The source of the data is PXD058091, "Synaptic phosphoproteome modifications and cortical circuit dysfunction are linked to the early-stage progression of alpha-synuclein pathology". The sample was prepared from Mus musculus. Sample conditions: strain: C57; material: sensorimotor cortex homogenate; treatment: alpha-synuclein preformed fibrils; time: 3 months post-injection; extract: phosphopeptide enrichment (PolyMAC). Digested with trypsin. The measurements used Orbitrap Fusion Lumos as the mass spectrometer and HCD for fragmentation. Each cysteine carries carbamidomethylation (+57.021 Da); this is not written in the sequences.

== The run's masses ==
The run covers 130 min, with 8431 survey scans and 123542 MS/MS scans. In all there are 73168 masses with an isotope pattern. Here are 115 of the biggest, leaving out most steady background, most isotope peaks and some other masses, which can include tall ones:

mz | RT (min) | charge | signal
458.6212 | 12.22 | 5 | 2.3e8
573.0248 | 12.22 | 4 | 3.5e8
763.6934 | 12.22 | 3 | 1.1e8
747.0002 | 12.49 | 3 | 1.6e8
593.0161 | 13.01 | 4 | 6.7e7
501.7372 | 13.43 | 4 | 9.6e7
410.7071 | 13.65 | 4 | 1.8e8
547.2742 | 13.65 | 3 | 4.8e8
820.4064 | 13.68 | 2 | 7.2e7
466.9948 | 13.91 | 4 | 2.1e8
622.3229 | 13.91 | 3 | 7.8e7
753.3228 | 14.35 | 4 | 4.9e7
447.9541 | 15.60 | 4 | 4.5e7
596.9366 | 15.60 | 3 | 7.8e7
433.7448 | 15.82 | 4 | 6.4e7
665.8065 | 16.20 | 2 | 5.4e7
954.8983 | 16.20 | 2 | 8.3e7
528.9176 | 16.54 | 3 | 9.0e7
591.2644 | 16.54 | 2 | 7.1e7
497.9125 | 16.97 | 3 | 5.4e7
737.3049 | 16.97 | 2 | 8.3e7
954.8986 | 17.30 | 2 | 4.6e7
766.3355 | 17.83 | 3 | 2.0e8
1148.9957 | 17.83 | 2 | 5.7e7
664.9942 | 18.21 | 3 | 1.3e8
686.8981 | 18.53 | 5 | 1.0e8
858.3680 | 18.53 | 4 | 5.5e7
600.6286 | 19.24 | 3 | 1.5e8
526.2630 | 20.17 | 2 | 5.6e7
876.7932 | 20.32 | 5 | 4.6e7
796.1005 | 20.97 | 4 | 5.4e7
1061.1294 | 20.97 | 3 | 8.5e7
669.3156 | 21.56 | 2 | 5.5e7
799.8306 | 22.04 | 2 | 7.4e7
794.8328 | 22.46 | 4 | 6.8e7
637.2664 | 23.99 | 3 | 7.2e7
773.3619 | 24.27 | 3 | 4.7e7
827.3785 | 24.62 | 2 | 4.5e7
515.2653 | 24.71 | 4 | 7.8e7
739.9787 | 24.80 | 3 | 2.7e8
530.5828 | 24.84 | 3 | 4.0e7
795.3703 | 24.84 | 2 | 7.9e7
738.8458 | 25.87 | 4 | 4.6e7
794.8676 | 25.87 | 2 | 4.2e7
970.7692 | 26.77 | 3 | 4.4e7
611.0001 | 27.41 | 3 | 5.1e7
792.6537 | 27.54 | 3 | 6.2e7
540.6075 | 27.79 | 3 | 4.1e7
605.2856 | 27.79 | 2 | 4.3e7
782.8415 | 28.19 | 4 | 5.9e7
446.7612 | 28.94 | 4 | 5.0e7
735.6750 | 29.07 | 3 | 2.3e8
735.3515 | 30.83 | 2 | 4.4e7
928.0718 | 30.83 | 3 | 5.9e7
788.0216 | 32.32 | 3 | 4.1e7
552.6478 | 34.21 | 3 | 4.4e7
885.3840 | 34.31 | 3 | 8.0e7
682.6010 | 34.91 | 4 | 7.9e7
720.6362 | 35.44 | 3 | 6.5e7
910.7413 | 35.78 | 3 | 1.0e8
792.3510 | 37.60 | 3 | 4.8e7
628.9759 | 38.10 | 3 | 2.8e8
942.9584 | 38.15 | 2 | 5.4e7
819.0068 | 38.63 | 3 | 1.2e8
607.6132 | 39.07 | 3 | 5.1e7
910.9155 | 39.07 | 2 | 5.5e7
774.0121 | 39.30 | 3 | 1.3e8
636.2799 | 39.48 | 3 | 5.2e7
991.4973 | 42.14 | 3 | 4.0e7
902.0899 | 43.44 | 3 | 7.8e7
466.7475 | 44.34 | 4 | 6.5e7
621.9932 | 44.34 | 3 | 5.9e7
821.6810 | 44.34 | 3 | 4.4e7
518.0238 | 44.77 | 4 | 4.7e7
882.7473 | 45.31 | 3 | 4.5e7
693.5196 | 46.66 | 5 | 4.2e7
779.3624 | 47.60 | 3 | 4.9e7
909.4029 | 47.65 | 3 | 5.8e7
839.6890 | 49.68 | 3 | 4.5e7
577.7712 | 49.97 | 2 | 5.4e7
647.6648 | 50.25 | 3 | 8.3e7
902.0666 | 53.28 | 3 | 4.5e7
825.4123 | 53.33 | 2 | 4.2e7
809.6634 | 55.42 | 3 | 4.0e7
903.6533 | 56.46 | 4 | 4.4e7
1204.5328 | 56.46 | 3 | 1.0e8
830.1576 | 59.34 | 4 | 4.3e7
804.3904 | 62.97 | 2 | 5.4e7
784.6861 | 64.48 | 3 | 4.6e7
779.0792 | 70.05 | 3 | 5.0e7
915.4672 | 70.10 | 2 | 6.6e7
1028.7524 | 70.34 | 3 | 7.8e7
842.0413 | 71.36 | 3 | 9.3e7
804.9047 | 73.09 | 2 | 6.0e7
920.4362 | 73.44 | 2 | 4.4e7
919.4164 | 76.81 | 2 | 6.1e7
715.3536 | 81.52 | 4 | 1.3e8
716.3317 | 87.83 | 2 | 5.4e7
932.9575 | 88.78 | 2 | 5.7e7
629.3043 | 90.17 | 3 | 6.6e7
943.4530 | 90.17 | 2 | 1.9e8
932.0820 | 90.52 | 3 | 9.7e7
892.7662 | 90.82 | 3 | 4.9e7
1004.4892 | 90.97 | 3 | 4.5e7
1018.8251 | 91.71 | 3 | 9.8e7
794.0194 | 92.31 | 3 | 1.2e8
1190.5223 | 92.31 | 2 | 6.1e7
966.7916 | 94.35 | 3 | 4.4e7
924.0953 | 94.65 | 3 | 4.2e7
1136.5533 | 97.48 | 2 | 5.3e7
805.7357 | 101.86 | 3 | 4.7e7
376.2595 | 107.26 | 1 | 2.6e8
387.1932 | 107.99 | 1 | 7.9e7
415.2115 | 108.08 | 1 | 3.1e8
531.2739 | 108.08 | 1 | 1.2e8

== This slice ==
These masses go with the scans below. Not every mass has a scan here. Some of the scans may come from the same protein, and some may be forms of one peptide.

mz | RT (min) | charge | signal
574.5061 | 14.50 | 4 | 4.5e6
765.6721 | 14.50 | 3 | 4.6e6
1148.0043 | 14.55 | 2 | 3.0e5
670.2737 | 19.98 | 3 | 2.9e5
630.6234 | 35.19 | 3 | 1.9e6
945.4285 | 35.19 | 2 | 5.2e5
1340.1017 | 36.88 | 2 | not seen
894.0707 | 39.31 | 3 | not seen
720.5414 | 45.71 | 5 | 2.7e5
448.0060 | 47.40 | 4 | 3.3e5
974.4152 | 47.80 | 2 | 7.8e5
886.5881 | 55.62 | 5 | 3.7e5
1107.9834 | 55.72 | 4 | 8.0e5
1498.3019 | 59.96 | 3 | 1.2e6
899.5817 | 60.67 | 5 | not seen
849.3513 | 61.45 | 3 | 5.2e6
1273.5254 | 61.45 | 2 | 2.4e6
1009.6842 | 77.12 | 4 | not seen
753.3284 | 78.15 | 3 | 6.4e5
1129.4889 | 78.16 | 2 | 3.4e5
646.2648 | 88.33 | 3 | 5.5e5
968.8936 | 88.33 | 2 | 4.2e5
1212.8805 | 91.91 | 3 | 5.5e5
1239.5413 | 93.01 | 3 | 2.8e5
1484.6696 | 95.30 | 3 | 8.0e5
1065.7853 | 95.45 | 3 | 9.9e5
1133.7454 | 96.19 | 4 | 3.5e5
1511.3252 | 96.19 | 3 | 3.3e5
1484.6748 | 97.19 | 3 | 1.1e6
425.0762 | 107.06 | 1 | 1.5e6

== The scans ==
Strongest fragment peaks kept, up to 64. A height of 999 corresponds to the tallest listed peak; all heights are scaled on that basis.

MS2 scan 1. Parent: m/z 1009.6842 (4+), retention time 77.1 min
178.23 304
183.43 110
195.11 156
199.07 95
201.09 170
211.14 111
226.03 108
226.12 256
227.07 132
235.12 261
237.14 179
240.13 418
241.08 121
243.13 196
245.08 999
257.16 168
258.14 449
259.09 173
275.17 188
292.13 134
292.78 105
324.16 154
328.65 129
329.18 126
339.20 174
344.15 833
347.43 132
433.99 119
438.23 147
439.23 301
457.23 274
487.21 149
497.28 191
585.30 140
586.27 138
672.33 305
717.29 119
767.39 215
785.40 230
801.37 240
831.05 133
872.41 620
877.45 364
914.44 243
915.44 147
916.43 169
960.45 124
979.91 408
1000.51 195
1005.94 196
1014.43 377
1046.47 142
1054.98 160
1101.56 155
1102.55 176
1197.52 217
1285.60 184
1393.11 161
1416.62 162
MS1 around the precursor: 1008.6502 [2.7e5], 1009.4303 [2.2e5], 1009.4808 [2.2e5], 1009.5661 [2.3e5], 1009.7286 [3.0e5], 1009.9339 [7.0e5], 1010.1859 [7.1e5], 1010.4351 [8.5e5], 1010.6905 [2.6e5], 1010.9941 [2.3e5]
Fragment ions: y2 +QK 275.17, y3 +Y 438.23, y4 +F 585.30, y5 +S 672.33, y6 +E 801.37, y7 +A 872.41, y8 +K 1000.51, y9 +T 1101.56, b2 +ED 245.08, b3 +V 344.15, b4 +I 457.23, b5 +E 586.27, b7 +KA 785.40, b8 +E 914.44, b11 +LEE 1285.60, y2-H2O 257.16, y2-NH3 258.14, y17-H3PO4++ 1014.43, b2-H2O 227.07, b4-H2O 439.23, b7-H2O 767.39, int AE 201.09, int HP 235.12, int VH 237.14, int EE-H2O 241.08, int IE 243.13, int EE 259.09, int YQ 292.13, int EKA 329.18, y9 iso1 1102.55
Peptide matches:
  EDVIEKAELEEMEEVHPS[Phospho]DEEEEETKAESFYQK (prob. 0.98)

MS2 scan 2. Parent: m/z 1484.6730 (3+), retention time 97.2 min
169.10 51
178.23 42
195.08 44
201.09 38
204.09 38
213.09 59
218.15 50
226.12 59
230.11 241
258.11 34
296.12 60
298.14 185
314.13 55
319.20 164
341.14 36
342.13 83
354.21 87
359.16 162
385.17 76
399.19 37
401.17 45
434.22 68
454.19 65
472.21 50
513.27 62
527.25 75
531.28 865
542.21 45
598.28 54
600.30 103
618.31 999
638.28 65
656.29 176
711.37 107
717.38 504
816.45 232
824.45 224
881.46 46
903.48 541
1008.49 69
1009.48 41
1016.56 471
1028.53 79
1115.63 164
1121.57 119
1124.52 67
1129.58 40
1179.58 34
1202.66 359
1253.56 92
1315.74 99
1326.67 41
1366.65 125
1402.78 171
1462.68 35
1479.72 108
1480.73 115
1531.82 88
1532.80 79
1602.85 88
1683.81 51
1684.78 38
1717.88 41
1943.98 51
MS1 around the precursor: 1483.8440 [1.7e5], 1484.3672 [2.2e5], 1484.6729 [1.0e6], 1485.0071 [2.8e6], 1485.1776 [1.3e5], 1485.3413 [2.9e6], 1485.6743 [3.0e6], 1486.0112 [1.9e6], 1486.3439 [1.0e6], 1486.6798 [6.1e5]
Fragment ions: y2 +AK 218.15, y3 +T 319.20, y4 +D 434.22, y5 +P 531.28, y6 +S 618.31, y7 +V 717.38, y8 +V 816.45, y9 +S 903.48, y10 +L 1016.56, y11 +V 1115.63, y12 +S 1202.66, y13 +L 1315.74, y14 +S 1402.78, y15 +E 1531.82, y16 +A 1602.85, y17 +D 1717.88, y19 +PE 1943.98, b2 +TQ 230.11, b3 +E 359.16, b5 +PA 527.25, b6 +E 656.29, b9 +PQK 1009.48, b10 +D 1124.52, b11 +E 1253.56, b12 +L 1366.65, b13 +L 1479.72, b15 +GF 1683.81, y5-H2O 513.27, y6-H2O 600.30, b2-NH3 213.09, b3-H2O 341.14, b3-NH3 342.13, b6-H2O 638.28, int PA 169.10, int AE 201.09, int PQ 226.12, int QE 258.11, int PDT-H2O 296.12, int EPA 298.14, int PDT 314.13, int PQK 354.21, int PDTA 385.17, int VSPD 399.19, int SPDT 401.17, int PEDAE 542.21, int PQKDE 598.28, int PQKDEL 711.37, b13 iso1 1480.73
Peptide matches:
  TQEPAEPQKDELLGFTDQS[Phospho]FS[Phospho]PEDAESLSVLSVVSPDTAK (prob. 0.65)
  TQEPAEPQKDELLGFT[Phospho]DQSFS[Phospho]PEDAESLSVLSVVSPDTAK (prob. 0.25)
  TQEPAEPQKDELLGFT[Phospho]DQS[Phospho]FSPEDAESLSVLSVVSPDTAK (prob. 0.05)
The peaks do not settle the modification site.

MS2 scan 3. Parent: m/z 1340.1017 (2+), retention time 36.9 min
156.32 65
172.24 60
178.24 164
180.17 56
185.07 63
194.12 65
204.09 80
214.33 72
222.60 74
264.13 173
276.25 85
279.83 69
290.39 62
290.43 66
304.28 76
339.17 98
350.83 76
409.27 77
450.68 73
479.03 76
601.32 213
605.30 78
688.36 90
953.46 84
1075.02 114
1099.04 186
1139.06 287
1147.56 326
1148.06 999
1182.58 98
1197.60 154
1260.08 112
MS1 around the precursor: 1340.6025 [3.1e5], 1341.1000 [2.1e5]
Fragment ions: y5 601.32, y6 +S 688.36, y8 +HQ 953.46, y10 +PF 1197.60, y21++ 1099.04, y22++ +P 1147.56, y22-NH3++ 1139.06, int PPSG 339.17
Peptide matches:
  M[Oxidation]AS[Phospho]PPPSGPPSAAHTPFHQSPVEEK (prob. 0.85)

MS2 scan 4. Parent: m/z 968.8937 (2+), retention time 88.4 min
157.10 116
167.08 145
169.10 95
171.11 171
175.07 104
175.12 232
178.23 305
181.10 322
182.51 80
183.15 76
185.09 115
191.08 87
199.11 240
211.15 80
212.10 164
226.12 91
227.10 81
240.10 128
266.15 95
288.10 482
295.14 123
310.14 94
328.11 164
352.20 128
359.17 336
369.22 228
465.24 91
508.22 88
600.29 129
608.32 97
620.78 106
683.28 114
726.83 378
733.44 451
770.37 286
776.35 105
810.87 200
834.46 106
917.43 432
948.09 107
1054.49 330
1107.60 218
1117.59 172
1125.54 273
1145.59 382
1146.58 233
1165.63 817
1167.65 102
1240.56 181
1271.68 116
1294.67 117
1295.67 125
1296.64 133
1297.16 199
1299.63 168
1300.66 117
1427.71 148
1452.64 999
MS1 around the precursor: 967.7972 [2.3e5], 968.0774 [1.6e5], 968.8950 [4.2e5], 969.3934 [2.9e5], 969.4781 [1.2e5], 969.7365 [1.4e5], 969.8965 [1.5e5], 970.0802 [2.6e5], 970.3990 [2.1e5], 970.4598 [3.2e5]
Fragment ions: y1 +R 175.12, y6 770.37, y7 +F 917.43, y8 +H 1054.49, y9 +A 1125.54, y10 +D 1240.56, y10++ 620.78, y12 +PD 1452.64, y12++ 726.83, y13++ +V 776.35, y14-H3PO4++ 810.87, b3-H3PO4 288.10, a2 191.08, int PDD 328.11, int PDDAHF 683.28
Peptide matches:
  SMS[Phospho]VPDDAHFSMMVFR (prob. 0.85)
  S[Phospho]MSVPDDAHFSMMVFR (prob. 0.10)
The peaks do not settle the modification site.

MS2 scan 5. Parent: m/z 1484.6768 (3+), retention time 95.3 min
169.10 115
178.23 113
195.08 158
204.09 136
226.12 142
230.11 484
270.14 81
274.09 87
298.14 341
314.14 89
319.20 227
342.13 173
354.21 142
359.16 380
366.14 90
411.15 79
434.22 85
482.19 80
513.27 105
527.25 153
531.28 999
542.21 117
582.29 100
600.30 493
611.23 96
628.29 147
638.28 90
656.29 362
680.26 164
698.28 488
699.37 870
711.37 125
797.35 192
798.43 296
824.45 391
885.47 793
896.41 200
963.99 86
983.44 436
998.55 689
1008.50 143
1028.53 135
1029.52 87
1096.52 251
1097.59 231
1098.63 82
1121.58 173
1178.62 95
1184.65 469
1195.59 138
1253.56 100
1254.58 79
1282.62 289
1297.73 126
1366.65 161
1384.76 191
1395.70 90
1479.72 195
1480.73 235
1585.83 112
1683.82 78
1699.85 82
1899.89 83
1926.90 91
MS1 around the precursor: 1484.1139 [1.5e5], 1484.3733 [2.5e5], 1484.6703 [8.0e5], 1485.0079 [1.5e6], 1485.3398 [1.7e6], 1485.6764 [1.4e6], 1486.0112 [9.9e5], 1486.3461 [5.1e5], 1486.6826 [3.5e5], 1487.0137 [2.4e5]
Fragment ions: y3 +TAK 319.20, y4 +D 434.22, y5 +P 531.28, y6 +S[Phospho] 698.28, y7 +V 797.35, y8 +V 896.41, y9 +S 983.44, y10 +L 1096.52, y11 +V 1195.59, y12 +S 1282.62, y13 +L 1395.70, y18 1926.90, b2 +TQ 230.11, b3 +E 359.16, b5 +PA 527.25, b6 +E 656.29, b11 1253.56, b12 +L 1366.65, b13 +L 1479.72, b15 +GF 1683.82, b17 +TD 1899.89, y5-H2O 513.27, y6-H3PO4 600.30, y6-H2O 680.26, y7-H3PO4 699.37, y8-H3PO4 798.43, y9-H3PO4 885.47, y10-H3PO4 998.55, y12-H3PO4 1184.65, y13-H3PO4 1297.73, y14-H3PO4 1384.76, b3-NH3 342.13, b6-H2O 638.28, a6 628.29, int PA 169.10, int PQ 226.12, int EPA 298.14, int PDT 314.14, int PQK 354.21, int VVS[Phospho] 366.14, int PEDAE 542.21, int PQKDEL 711.37, b13 iso1 1480.73
Peptide matches:
  TQEPAEPQKDELLGFTDQSFS[Phospho]PEDAESLSVLSVVS[Phospho]PDTAK (prob. 0.80)
  TQEPAEPQKDELLGFTDQS[Phospho]FSPEDAESLSVLSVVS[Phospho]PDTAK (prob. 0.20)
The peaks do not settle the modification site.

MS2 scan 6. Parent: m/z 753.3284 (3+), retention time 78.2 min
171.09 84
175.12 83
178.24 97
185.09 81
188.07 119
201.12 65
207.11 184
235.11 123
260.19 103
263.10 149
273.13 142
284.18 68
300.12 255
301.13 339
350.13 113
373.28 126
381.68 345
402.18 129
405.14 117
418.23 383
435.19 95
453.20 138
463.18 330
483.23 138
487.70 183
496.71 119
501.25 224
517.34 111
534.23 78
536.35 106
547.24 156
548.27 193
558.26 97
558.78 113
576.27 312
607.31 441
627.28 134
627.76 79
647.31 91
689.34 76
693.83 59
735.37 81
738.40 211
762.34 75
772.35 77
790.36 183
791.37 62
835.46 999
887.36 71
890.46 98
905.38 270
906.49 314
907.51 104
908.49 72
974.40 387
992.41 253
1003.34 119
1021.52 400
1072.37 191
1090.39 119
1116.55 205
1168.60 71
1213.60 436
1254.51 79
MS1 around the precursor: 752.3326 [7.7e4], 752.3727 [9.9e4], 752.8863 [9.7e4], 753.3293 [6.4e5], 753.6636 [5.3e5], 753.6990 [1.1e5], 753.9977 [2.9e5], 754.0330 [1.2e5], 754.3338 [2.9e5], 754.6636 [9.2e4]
Fragment ions: y2 +IK 260.19, y3 +I 373.28, y4 +Y 536.35, y6 +SD 738.40, y7 +P 835.46, y7++ 418.23, y8 +A 906.49, y9 +D 1021.52, y10 +F 1168.60, b2 +HY 301.13, b3 +T 402.18, b4 +V 501.25, b5 +G 558.26, b8 +S[Phospho]YD 1003.34, b9 +S 1090.39, b4-H2O 483.23, b6-H3PO4 627.28, b7-H3PO4 790.36, b8-H3PO4 905.38, b8-H3PO4++ 453.20, b9-H3PO4 992.41, b9-H2O 1072.37, b9-H3PO4++ 496.71, b11-H3PO4 1254.51, b11-H3PO4++ 627.76, a2 273.13, int PS 185.09, int TV 201.12, int SF-CO 207.11, int SF 235.11, int FD 263.10, int PSD 300.12, int DSF 350.13, int PSDY 463.18, int PSDYI 576.27
Peptide matches:
  HYTVGS[Phospho]YDSFDAPSDYIIK (prob. 0.99)

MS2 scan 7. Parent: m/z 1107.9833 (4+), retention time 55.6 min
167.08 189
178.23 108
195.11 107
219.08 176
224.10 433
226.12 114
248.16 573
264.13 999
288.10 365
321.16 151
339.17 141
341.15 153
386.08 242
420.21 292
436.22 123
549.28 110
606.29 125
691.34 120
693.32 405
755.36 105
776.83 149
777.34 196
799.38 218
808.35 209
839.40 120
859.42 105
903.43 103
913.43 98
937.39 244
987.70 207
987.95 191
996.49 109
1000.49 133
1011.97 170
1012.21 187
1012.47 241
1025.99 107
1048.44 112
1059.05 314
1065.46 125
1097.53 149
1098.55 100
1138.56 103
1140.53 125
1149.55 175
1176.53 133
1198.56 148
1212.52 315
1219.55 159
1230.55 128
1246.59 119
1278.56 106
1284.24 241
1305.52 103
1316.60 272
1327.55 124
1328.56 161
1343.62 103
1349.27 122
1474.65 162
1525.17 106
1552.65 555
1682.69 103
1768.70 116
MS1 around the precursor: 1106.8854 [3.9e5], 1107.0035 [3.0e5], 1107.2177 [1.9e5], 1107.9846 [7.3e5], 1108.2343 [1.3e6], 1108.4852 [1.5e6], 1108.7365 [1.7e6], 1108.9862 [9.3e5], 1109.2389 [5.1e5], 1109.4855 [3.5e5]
Fragment ions: y2 +TK 248.16, y4 +GD 420.21, y5 +W 606.29, y6 +S 693.32, y7 +D 808.35, y8 +E 937.39, y9 +Q 1065.46, y10 +F 1212.52, y11 +D 1327.55, y13 +PQ 1552.65, y13++ 776.83, y21++ 1219.55, b2 +M[Oxidation]A 219.08, b3 +S[Phospho] 386.08, y9-NH3 1048.44, b3-H3PO4 288.10, int PPSG 339.17, int PQD 341.15, int PPPSG 436.22, y13++ iso1 777.34
Peptide matches:
  M[Oxidation]AS[Phospho]PPPSGPPSAAHTPFHQSPVEEKSEPQDFQEDSWGDTK (prob. 0.85)

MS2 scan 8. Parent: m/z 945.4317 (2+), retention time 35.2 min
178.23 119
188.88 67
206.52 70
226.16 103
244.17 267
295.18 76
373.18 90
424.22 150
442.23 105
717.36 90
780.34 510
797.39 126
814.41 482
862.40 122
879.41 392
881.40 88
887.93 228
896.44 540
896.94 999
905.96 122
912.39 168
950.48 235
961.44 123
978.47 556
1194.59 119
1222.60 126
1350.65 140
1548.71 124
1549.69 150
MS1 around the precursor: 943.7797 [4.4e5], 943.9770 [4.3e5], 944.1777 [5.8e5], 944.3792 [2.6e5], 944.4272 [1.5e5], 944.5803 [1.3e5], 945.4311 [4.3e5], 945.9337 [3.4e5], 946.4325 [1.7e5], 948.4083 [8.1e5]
Fragment ions: y2 +PK 244.17, y7 912.39, b6 780.34, b7 +V 879.41, b8 +V 978.47, b10 +PF 1222.60, b11 +Q 1350.65, y2-H2O 226.16, y4-H3PO4 442.23, y6-H3PO4 717.36, y7-H3PO4 814.41, b13-H3PO4 1548.71, a8 950.48, prec-H3PO4++ 896.44, int PFQ 373.18, prec-H3PO4++ iso1 896.94
Peptide matches:
  NHREQDVVPFQES[Phospho]PK (prob. 0.99)

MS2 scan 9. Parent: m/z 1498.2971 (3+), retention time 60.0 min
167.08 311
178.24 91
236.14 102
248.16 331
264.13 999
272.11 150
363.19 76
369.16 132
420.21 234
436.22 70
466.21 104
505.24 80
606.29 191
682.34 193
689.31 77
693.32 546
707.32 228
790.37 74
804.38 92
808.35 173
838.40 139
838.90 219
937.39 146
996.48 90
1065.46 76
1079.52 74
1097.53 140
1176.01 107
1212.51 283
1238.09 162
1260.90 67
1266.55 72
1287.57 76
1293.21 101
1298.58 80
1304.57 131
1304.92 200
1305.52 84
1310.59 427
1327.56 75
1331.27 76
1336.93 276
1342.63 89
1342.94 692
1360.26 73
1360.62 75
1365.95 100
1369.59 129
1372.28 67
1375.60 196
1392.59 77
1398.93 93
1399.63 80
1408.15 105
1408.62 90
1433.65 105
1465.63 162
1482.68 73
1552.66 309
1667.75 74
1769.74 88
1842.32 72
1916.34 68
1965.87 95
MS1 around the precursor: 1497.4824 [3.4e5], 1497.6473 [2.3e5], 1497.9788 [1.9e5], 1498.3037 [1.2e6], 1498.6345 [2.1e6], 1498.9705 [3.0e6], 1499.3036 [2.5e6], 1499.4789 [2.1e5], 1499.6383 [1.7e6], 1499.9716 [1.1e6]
Fragment ions: y2 +TK 248.16, y3 +D 363.19, y4 +G 420.21, y5 +W 606.29, y6 +S 693.32, y7 +D 808.35, y8 +E 937.39, y9 +Q 1065.46, y10 +F 1212.51, y11 +D 1327.56, y13 +PQ 1552.66, y20++ 1176.01, b3-H3PO4 272.11, b4-H3PO4 369.16, b5-H3PO4 466.21, b8-H3PO4 707.32, b9-H3PO4 804.38, b32-H2O++ 1769.74, int PPPSG 436.22
Peptide matches:
  MAS[Phospho]PPPSGPPSAAHTPFHQS[Phospho]PVEEKSEPQDFQEDSWGDTK (prob. 0.45)
  MAS[Phospho]PPPSGPPSAAHT[Phospho]PFHQSPVEEKSEPQDFQEDSWGDTK (prob. 0.25)
  MAS[Phospho]PPPSGPPSAAHTPFHQSPVEEKS[Phospho]EPQDFQEDSWGDTK (prob. 0.05)
  MAS[Phospho]PPPSGPPS[Phospho]AAHTPFHQSPVEEKSEPQDFQEDSWGDTK (prob. 0.05)
The peaks do not settle the modification site.

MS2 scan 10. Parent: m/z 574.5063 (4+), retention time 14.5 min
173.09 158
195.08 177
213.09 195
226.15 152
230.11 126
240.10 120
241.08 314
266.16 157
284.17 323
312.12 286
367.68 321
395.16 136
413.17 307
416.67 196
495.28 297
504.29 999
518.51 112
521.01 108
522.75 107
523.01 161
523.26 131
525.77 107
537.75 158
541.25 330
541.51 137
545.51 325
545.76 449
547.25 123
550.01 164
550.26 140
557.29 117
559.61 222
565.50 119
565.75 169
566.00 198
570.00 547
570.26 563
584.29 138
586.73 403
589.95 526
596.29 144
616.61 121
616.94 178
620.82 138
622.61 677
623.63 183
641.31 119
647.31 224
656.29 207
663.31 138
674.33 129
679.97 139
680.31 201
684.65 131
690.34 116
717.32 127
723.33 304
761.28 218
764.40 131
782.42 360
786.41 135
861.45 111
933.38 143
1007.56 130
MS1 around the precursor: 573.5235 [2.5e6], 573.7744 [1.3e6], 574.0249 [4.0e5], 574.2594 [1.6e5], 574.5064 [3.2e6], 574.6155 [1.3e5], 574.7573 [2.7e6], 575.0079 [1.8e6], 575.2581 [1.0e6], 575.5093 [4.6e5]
Fragment ions: y2 +HK 284.17, y6 782.42, y8 +PK 1007.56, y8++ 504.29, y11++ +PCT[Phospho] 723.33, y14+++ +PRS[Phospho] 622.61, y15+++ +T 656.29, y16+++ +A 679.97, y2-H2O 266.16, y6-H2O 764.40, y8-H2O++ 495.28, b2-H2O 240.10, b2-NH3 241.08, b3-NH3 312.12, b4-NH3 413.17, b7-H2O++ 416.67, a2 230.11, prec-H3PO4++++ 550.01, prec-H2O++++ 570.00, prec-NH3++++ 570.26, int AT 173.09, int PK 226.15, prec-H3PO4++++ iso1 550.26, y16+++ iso1 680.31
Peptide matches:
  QEATPRS[Phospho]PCT[Phospho]PKEQQLHK (prob. 0.65)
  QEAT[Phospho]PRS[Phospho]PCTPKEQQLHK (prob. 0.15)
  QEAT[Phospho]PRSPCT[Phospho]PKEQQLHK (prob. 0.10)
The peaks do not settle the modification site.

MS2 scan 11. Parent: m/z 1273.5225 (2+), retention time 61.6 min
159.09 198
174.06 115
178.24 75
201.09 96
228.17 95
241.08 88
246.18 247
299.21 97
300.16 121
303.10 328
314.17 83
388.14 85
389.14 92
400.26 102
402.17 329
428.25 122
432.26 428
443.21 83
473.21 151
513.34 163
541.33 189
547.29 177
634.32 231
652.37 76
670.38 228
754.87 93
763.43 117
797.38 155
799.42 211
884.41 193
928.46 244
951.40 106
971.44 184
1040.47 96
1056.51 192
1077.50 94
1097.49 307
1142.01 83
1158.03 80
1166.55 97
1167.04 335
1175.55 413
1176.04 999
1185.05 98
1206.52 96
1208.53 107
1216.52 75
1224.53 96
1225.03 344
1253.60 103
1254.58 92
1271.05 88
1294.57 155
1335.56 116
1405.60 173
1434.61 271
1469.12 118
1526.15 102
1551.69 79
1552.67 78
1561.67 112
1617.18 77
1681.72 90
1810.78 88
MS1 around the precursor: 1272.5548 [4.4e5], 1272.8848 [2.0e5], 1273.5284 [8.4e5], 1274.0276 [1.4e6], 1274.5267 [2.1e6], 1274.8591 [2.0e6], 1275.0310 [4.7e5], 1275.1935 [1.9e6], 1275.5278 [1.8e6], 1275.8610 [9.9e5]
Fragment ions: y2 +VK 246.18, y3 +W 432.26, y4 +D 547.29, y5 +S 634.32, y6 +Y 797.38, y7 +S 884.41, y8 +S 971.44, b2 +KV 228.17, b3 +A 299.21, b4 +E 428.25, b5 +L 541.33, b6 +E 670.38, b7 +E 799.42, b8 +E 928.46, b9 +Q 1056.51, y9-H3PO4 1040.47, y10-H3PO4 1097.49, b6-H2O 652.37, b11-H3PO4 1253.60, a4 400.26, a5 513.34, prec-H3PO4++ 1224.53, int VAE 300.16, int AEL 314.17, int EEE 388.14, int SDW 389.14, int AELE 443.21, immonium W 159.09
Peptide matches:
  KVAELEEEQS[Phospho]QGS[Phospho]SSYSDWVK (prob. 0.90)
  KVAELEEEQS[Phospho]QGSS[Phospho]SYSDWVK (prob. 0.05)
The peaks do not settle the modification site.

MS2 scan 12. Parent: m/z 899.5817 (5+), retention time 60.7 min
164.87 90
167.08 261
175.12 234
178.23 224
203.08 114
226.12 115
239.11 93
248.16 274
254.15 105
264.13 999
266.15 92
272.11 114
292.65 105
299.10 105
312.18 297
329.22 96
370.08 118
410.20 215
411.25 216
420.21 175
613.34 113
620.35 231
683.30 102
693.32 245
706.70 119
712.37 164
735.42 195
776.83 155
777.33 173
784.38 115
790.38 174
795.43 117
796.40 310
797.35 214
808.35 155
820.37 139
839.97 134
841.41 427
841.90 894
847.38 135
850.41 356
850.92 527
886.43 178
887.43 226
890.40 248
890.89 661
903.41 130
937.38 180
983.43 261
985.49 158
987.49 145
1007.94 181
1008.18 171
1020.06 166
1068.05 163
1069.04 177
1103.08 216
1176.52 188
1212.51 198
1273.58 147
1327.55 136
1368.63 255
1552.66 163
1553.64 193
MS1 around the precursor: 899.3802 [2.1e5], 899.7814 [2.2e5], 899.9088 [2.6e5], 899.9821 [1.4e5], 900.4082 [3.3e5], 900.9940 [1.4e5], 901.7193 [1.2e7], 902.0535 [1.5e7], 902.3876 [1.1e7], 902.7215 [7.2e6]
Fragment ions: y2 +TK 248.16, y4 +GD 420.21, y6 +SW 693.32, y7 +D 808.35, y8 +E 937.38, y10 +FQ 1212.51, y11 +D 1327.55, y13 +PQ 1552.66, y13++ 776.83, b2 +MA 203.08, b3 +S[Phospho] 370.08, b14++ 683.30, b3-H3PO4 272.11, b15-H3PO4 1368.63, y13++ iso1 777.33
Peptide matches:
  MAS[Phospho]PPPSGPPSAAHTPFHQS[Phospho]PVEEKSEPQDFQEDSWGDTK selected as M+1 (prob. 0.50)
  MAS[Phospho]PPPSGPPSAAHTPFHQSPVEEKS[Phospho]EPQDFQEDSWGDTK selected as M+1 (prob. 0.10)
  MAS[Phospho]PPPSGPPSAAHT[Phospho]PFHQSPVEEKSEPQDFQEDSWGDTK selected as M+1 (prob. 0.10)
The peaks do not settle the modification site.

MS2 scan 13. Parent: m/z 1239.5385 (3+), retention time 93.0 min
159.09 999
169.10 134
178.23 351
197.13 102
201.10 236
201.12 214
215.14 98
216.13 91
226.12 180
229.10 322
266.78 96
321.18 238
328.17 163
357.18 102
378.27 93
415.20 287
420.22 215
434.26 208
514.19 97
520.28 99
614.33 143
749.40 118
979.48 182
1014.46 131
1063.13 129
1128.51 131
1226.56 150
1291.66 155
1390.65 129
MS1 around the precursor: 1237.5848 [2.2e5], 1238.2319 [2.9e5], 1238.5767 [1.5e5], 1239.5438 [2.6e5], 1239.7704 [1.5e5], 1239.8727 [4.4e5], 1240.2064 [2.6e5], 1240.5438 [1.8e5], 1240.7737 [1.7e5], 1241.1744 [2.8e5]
Fragment ions: no assignments
Peptide matches: unknown

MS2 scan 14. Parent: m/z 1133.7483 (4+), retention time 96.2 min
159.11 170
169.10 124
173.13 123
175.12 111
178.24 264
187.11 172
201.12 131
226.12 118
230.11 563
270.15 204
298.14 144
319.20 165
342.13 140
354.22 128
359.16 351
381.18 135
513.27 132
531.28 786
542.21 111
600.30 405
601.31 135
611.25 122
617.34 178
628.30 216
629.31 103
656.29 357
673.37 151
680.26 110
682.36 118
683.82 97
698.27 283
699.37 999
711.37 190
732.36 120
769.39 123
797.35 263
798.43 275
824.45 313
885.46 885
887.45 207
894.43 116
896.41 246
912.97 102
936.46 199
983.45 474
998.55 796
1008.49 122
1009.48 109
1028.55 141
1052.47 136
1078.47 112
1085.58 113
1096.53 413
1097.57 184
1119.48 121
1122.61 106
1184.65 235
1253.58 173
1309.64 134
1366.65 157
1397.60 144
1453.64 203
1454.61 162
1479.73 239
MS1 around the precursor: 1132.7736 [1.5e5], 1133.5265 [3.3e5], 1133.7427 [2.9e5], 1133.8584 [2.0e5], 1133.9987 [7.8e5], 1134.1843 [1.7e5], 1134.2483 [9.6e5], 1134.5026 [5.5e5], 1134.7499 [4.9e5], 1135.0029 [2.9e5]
Fragment ions: y3 +TAK 319.20, y5 +PD 531.28, y6 +S[Phospho] 698.27, y7 +V 797.35, y8 +V 896.41, y9 +S 983.45, y10 +L 1096.53, y19++ 1052.47, b2 +TQ 230.11, b3 +E 359.16, b6 +PAE 656.29, b9 +PQK 1009.48, b11 +DE 1253.58, b12 +L 1366.65, b12++ 683.82, b13 +L 1479.73, y2-NH3 201.12, y5-H2O 513.27, y6-H3PO4 600.30, y6-H2O 680.26, y7-H3PO4 699.37, y8-H3PO4 798.43, y9-H3PO4 885.46, y10-H3PO4 998.55, y12-H3PO4 1184.65, b3-NH3 342.13, a6 628.30, int SV-CO 159.11, int PA 169.10, int SV 187.11, int PQ 226.12, int EPA 298.14, int PQK 354.22, int PEDAE 542.21, int PQKDEL 711.37
Peptide matches:
  TQEPAEPQKDELLGFTDQSFS[Phospho]PEDAES[Phospho]LSVLSVVS[Phospho]PDTAK (prob. 0.35)
  TQEPAEPQKDELLGFTDQS[Phospho]FS[Phospho]PEDAESLSVLSVVS[Phospho]PDTAK (prob. 0.20)
  TQEPAEPQKDELLGFT[Phospho]DQSFS[Phospho]PEDAESLSVLSVVS[Phospho]PDTAK (prob. 0.15)
  TQEPAEPQKDELLGFTDQS[Phospho]FSPEDAES[Phospho]LSVLSVVS[Phospho]PDTAK (prob. 0.10)
The peaks do not settle the modification site.

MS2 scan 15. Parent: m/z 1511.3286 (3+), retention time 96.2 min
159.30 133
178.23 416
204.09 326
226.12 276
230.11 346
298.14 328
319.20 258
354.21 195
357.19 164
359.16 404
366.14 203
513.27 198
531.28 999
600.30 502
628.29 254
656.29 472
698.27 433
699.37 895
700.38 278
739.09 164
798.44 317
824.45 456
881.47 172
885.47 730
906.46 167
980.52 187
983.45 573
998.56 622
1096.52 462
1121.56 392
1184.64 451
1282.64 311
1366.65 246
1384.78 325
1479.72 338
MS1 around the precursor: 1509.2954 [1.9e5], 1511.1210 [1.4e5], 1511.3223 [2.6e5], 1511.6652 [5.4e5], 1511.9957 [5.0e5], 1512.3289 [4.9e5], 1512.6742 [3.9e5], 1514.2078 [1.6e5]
Fragment ions: y3 +TAK 319.20, y5 +PD 531.28, y6 +S[Phospho] 698.27, y9 +SVV 983.45, y10 +L 1096.52, y12 +SV 1282.64, b2 +TQ 230.11, b3 +E 359.16, b6 +PAE 656.29, b12 1366.65, b13 +L 1479.72, y5-H2O 513.27, y6-H3PO4 600.30, y7-H3PO4 699.37, y8-H3PO4 798.44, y9-H3PO4 885.47, y10-H3PO4 998.56, y12-H3PO4 1184.64, y14-H3PO4 1384.78, a6 628.29, int PQ 226.12, int EPA 298.14, int PQK 354.21, int VVS[Phospho] 366.14
Peptide matches:
  TQEPAEPQKDELLGFTDQS[Phospho]FS[Phospho]PEDAESLSVLSVVS[Phospho]PDTAK (prob. 0.50)
  TQEPAEPQKDELLGFT[Phospho]DQSFS[Phospho]PEDAESLSVLSVVS[Phospho]PDTAK (prob. 0.30)
  TQEPAEPQKDELLGFT[Phospho]DQS[Phospho]FSPEDAESLSVLSVVS[Phospho]PDTAK (prob. 0.05)
The peaks do not settle the modification site.

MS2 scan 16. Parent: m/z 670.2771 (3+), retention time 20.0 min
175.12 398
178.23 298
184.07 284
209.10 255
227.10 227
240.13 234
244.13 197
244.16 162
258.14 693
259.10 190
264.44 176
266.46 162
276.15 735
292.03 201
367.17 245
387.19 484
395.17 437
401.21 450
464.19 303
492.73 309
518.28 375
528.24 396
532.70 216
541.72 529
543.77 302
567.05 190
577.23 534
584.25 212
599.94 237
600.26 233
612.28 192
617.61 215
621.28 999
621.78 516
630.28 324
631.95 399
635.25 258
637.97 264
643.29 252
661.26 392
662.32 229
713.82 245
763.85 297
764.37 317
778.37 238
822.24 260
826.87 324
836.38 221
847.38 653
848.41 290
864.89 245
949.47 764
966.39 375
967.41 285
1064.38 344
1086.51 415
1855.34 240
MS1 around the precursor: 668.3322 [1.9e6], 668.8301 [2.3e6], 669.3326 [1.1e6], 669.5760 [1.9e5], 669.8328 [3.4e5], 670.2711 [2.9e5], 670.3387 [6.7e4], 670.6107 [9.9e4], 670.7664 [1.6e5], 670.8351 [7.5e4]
Fragment ions: y1 +R 175.12, y3 +PE 401.21, y9 949.47, y10 +H 1086.51, y10++ 543.77, y14++ 763.85, y16-H3PO4++ 826.87, y19-H2O++ 967.41, b3-H2O 184.07
Peptide matches:
  GGSGGS[Phospho]TDSHHGGASYIPER (prob. 0.70)
  GGS[Phospho]GGSTDSHHGGASYIPER (prob. 0.10)
The peaks do not settle the modification site.

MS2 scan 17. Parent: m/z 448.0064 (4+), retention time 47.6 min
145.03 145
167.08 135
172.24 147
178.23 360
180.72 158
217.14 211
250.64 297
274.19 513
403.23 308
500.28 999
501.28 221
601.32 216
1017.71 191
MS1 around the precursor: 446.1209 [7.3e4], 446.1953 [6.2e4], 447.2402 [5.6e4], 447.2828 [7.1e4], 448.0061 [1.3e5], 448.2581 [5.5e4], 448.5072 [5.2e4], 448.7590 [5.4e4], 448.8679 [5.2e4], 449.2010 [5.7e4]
Fragment ions: y2 +VR 274.19, y3 +E 403.23, y4 +P 500.28, y4++ 250.64, y5 +T 601.32
Peptide matches:
  KFSKPDLKPFTPEVR (prob. 0.90)

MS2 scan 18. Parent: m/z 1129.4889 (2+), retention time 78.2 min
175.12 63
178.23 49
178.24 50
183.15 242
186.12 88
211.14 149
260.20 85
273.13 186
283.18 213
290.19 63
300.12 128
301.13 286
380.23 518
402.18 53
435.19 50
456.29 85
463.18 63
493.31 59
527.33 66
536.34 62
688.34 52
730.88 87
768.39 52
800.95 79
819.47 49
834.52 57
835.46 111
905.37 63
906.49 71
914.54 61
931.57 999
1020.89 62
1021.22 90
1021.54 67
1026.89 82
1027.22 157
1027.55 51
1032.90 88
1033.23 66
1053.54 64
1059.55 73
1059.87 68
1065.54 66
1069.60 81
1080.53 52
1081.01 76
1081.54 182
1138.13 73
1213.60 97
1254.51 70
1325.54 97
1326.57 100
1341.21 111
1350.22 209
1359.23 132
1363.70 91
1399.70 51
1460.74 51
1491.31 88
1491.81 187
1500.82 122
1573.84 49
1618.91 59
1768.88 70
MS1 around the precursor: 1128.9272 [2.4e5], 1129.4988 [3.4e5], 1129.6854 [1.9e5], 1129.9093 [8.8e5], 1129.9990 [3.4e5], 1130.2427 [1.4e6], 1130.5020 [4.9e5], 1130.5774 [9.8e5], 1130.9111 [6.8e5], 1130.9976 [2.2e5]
The same neutral mass as scan 6, at another charge and at about the same time. Recurring here: that scan's b2, b3, y2, y4, y7 and y8.
Fragment ions: y2 +IK 260.20, y4 +YI 536.34, y7 +PSD 835.46, y8 +A 906.49, b2 +HY 301.13, b3 +T 402.18, b8-H3PO4 905.37, b11-H3PO4 1254.51, b12-H3PO4 1325.54, a2 273.13
Peptide matches:
  HYTVGS[Phospho]YDSFDAPSDYIIK (prob. 0.55)
  HYTVGSYDS[Phospho]FDAPSDYIIK (prob. 0.25)
  HYT[Phospho]VGSYDSFDAPSDYIIK (prob. 0.05)
The peaks do not settle the modification site.

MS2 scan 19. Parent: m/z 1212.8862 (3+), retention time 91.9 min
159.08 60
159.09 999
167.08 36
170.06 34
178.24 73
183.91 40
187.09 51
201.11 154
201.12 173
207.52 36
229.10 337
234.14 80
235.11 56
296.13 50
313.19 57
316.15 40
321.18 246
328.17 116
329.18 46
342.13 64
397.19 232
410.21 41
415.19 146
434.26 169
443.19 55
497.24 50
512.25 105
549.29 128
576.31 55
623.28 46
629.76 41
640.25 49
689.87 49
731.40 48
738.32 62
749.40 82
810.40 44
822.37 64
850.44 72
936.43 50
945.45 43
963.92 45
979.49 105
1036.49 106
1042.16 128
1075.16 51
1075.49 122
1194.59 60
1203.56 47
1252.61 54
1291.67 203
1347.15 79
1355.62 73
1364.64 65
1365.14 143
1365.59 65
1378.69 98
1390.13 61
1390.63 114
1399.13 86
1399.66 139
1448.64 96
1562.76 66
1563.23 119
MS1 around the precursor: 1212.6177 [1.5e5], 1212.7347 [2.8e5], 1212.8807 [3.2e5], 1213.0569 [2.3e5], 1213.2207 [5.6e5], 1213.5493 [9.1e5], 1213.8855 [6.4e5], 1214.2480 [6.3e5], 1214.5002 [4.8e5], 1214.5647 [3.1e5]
Fragment ions: y2 +SK 234.14, y3 +S 321.18, y4 +I 434.26, y5 +D 549.29, y7 +SL 749.40, y8 +T 850.44, y9 +E 979.49, y12 +PSK 1291.67, y13 +S 1378.69, y13++ 689.87, y25++ 1364.64, b3 +DLW 415.19, b4 +P 512.25, y7-H2O 731.40, y15-NH3++ 810.40, y25-H2O++ 1355.62, y26-H3PO4++ 1399.13, y29-H3PO4++ 1562.76, b3-H2O 397.19, a2 201.12, int PM-CO 201.11, int PM 229.10, int SF 235.11, int PSK 313.19, int SLD 316.15, int PMV 328.17, int PED 342.13, immonium W 159.09, y25++ iso1 1365.14
Peptide matches:
  DLWPMVS[Phospho]PEDTQSLSFSEESPSKETSLDISSK (prob. 0.70)

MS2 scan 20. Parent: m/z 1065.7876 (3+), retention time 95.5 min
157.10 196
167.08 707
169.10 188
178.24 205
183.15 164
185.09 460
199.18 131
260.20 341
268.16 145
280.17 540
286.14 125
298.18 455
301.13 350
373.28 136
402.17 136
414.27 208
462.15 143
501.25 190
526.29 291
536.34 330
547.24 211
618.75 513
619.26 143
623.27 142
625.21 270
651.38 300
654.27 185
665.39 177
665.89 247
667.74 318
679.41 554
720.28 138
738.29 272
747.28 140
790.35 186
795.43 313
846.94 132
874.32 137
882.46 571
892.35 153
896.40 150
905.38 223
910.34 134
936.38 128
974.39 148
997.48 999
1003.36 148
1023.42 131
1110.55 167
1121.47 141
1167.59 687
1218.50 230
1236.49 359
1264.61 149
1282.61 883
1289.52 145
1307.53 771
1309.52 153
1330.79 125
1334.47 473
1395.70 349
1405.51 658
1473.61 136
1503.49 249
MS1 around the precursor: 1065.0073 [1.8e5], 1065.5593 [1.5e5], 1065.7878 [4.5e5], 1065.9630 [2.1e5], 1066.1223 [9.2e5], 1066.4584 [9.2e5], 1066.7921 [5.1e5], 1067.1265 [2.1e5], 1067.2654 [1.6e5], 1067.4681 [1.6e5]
Fragment ions: y2 +IK 260.20, y3 +I 373.28, y4 +Y 536.34, y5 +D 651.38, y7 +GS 795.43, y8 +S 882.46, y9 +D 997.48, y11 +GI 1167.59, y12 +D 1282.61, y13 +I 1395.70, y16++ +PSL 846.94, b2 +HY 301.13, b3 +T 402.17, b4 +V 501.25, b8 1003.36, b12 1503.49, y12-H2O 1264.61, b7-H3PO4 790.35, b8-H3PO4 905.38, b11-H3PO4 1334.47, b11-H3PO4++ 667.74, b12-H3PO4 1405.51, int VG 157.10, int PS-H2O 167.08, int AP 169.10, int PS 185.09, int PSL-H2O 280.17, int IDG 286.14, int PSL 298.18, int PSLID 526.29
Peptide matches:
  HYTVGS[Phospho]YDS[Phospho]FDAPSLIDGIDSGSDYIIK (prob. 0.95)

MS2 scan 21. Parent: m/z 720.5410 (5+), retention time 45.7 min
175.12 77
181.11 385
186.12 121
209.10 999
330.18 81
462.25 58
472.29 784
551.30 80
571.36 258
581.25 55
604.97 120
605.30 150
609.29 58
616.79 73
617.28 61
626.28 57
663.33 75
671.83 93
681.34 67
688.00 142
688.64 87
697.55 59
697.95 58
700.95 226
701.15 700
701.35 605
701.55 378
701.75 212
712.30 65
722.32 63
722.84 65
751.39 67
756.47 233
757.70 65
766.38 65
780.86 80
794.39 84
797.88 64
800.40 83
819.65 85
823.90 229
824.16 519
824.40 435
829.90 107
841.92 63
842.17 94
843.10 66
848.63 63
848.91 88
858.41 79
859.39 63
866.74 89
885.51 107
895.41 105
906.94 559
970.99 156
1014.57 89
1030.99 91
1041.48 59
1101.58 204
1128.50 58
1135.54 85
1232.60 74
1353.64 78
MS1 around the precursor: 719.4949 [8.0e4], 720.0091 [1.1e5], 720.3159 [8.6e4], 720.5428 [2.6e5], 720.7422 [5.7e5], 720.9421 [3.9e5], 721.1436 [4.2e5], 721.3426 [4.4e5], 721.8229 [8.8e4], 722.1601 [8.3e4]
Fragment ions: y1 +R 175.12, y4 +PLS 472.29, y5 +V 571.36, y7 +GK 756.47, y8 +E 885.51, y9 +E 1014.57, y10 +S 1101.58, y10++ 551.30, y15++ 829.90, y16++ +G 858.41, y17++ +P 906.94, y17+++ 604.97, y18++ +K 970.99, y23+++ 843.10, b2 +HA 209.10, b5 +PGV 462.25, b7-H3PO4++ 330.18, b12-H3PO4++ 616.79, b15-H3PO4++ 780.86, a2 181.11, prec-H3PO4^5 700.95, int GK 186.12, int PGPEEA 581.25, y17+++ iso1 605.30, prec-H3PO4^5 iso1 701.15, prec-H3PO4^5 iso2 701.35, prec-H3PO4^5 iso3 701.55
Peptide matches:
  HAPGVS[Phospho]KEDAEEQTVKPGPEEAMSEEGKVPLSR (prob. 0.95)

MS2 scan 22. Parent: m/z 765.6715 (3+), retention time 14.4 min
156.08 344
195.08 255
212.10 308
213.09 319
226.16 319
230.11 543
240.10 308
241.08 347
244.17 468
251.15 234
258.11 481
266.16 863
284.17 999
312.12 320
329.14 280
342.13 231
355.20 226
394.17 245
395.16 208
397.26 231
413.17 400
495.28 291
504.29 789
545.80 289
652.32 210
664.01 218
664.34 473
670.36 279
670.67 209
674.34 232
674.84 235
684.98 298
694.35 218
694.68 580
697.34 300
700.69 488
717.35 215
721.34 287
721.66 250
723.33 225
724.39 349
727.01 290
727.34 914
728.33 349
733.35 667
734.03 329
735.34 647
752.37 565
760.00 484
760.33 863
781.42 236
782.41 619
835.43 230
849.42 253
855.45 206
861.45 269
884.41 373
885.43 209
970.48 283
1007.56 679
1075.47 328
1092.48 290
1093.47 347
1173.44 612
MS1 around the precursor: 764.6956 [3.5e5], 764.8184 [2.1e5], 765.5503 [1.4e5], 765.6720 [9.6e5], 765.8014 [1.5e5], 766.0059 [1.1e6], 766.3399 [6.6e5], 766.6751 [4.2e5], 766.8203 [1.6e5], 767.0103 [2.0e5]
Fragment ions: y2 +HK 284.17, y3 +L 397.26, y6 +EQQ 782.41, y8 +PK 1007.56, y8++ 504.29, y11++ +PCT[Phospho] 723.33, b2 +QE 258.11, b3 +A 329.14, y2-H2O 266.16, y8-H2O++ 495.28, y9-H3PO4++ 545.80, y11-H3PO4++ 674.34, y14-H3PO4++ 884.41, y17-NH3++ 1075.47, b2-H2O 240.10, b2-NH3 241.08, b3-NH3 312.12, b4-NH3 413.17, b7-H3PO4 752.37, b8-H3PO4 849.42, a2 230.11, prec-NH3+++ 760.00, int PKE 355.20, y11-H3PO4++ iso1 674.84, prec-NH3+++ iso1 760.33
Peptide matches:
  QEATPRS[Phospho]PCT[Phospho]PKEQQLHK (prob. 0.98)

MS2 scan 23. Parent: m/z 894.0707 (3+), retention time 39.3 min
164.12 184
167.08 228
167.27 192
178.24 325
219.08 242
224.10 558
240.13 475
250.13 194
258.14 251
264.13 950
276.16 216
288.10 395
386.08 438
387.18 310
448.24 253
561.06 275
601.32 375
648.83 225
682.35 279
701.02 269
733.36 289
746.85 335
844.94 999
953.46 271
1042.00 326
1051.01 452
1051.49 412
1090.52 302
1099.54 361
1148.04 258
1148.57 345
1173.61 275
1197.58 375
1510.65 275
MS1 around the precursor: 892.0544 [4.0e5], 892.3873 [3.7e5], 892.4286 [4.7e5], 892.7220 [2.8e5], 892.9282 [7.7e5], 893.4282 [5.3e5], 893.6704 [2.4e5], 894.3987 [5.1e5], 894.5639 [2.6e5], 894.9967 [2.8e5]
Fragment ions: y2 +EK 276.16, y5 +PVE 601.32, y8 +HQS 953.46, y10 +PF 1197.58, b2 +M[Oxidation]A 219.08, b3 +S[Phospho] 386.08, y2-H2O 258.14, y3-H2O 387.18, y20-NH3++ 1042.00, y21-NH3++ 1090.52, b3-H3PO4 288.10
Peptide matches:
  M[Oxidation]AS[Phospho]PPPSGPPSAAHTPFHQSPVEEK selected as M+1 (prob. 0.85)

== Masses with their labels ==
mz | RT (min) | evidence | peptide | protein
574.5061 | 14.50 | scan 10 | QEATPRS[Phospho]PCT[Phospho]PKEQQLHK (site uncertain) | Map1a
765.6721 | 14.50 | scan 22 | QEATPRS[Phospho]PCT[Phospho]PKEQQLHK | Map1a
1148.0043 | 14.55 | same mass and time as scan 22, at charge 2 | QEATPRS[Phospho]PCT[Phospho]PKEQQLHK | Map1a
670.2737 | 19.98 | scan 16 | GGSGGS[Phospho]TDSHHGGASYIPER (uncertain) | Shank1, if the peptide is right
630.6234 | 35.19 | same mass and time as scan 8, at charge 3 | NHREQDVVPFQES[Phospho]PK | Shank1
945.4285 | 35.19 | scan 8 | NHREQDVVPFQES[Phospho]PK | Shank1
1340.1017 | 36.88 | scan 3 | M[Oxidation]AS[Phospho]PPPSGPPSAAHTPFHQSPVEEK | Map1a
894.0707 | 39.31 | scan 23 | M[Oxidation]AS[Phospho]PPPSGPPSAAHTPFHQSPVEEK selected as M+1 | Map1a
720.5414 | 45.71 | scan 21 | HAPGVS[Phospho]KEDAEEQTVKPGPEEAMSEEGKVPLSR | Map1a
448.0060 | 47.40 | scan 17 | KFSKPDLKPFTPEVR | Map1a
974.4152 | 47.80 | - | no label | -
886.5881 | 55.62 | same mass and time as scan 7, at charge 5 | M[Oxidation]AS[Phospho]PPPSGPPSAAHTPFHQSPVEEKSEPQDFQEDSWGDTK | Map1a
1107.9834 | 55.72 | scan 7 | M[Oxidation]AS[Phospho]PPPSGPPSAAHTPFHQSPVEEKSEPQDFQEDSWGDTK | Map1a
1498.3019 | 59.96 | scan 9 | MAS[Phospho]PPPSGPPSAAHTPFHQS[Phospho]PVEEKSEPQDFQEDSWGDTK (site uncertain) | Map1a
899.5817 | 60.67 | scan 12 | MAS[Phospho]PPPSGPPSAAHTPFHQS[Phospho]PVEEKSEPQDFQEDSWGDTK selected as M+1 (uncertain) | Map1a, if the peptide is right
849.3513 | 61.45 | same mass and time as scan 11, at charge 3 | KVAELEEEQS[Phospho]QGS[Phospho]SSYSDWVK (site uncertain) | Map1a
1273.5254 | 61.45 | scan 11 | KVAELEEEQS[Phospho]QGS[Phospho]SSYSDWVK (site uncertain) | Map1a
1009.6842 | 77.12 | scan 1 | EDVIEKAELEEMEEVHPS[Phospho]DEEEEETKAESFYQK | Map1a
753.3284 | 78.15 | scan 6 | HYTVGS[Phospho]YDSFDAPSDYIIK | a variant or close relative of Shank1
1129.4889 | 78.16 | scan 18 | HYTVGS[Phospho]YDSFDAPSDYIIK (site uncertain) | a variant or close relative of Shank1
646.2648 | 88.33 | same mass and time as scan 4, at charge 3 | SMS[Phospho]VPDDAHFSMMVFR (site uncertain) | Shank1
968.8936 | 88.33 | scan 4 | SMS[Phospho]VPDDAHFSMMVFR (site uncertain) | Shank1
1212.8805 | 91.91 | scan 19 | DLWPMVS[Phospho]PEDTQSLSFSEESPSKETSLDISSK (uncertain) | Map1a, if the peptide is right
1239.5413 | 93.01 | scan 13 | no label | -
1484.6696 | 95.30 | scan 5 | TQEPAEPQKDELLGFTDQSFS[Phospho]PEDAESLSVLSVVS[Phospho]PDTAK (site uncertain) | Map1a
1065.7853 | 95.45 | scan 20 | HYTVGS[Phospho]YDS[Phospho]FDAPSLIDGIDSGSDYIIK | Shank1
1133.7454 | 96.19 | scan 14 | TQEPAEPQKDELLGFTDQSFS[Phospho]PEDAES[Phospho]LSVLSVVS[Phospho]PDTAK (only a guess) | Map1a, if the peptide is right
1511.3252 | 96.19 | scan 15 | TQEPAEPQKDELLGFTDQS[Phospho]FS[Phospho]PEDAESLSVLSVVS[Phospho]PDTAK (site uncertain) | Map1a
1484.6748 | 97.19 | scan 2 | TQEPAEPQKDELLGFTDQS[Phospho]FS[Phospho]PEDAESLSVLSVVSPDTAK (site uncertain) | Map1a
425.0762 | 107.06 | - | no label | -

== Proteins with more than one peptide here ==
- Scans 1, 2, 3, 5, 7, 9, 10, 11, 15, 17, 21, 22 and 23: 8 peptides of Microtubule-associated protein 1A (Map1a, Q9QYR6). These scans cover residues 105-125, 458-472, 650-682, 989-1061 and 1113-1170 of its 2776 residues. Scans 12, 14 and 19 may belong here too.
- Scans 4, 6, 8, 18 and 20: 4 peptides of SH3 and multiple ankyrin repeat domains protein 1 (Shank1, D3YZU1) or of its close relatives. Scan 16 may belong here too.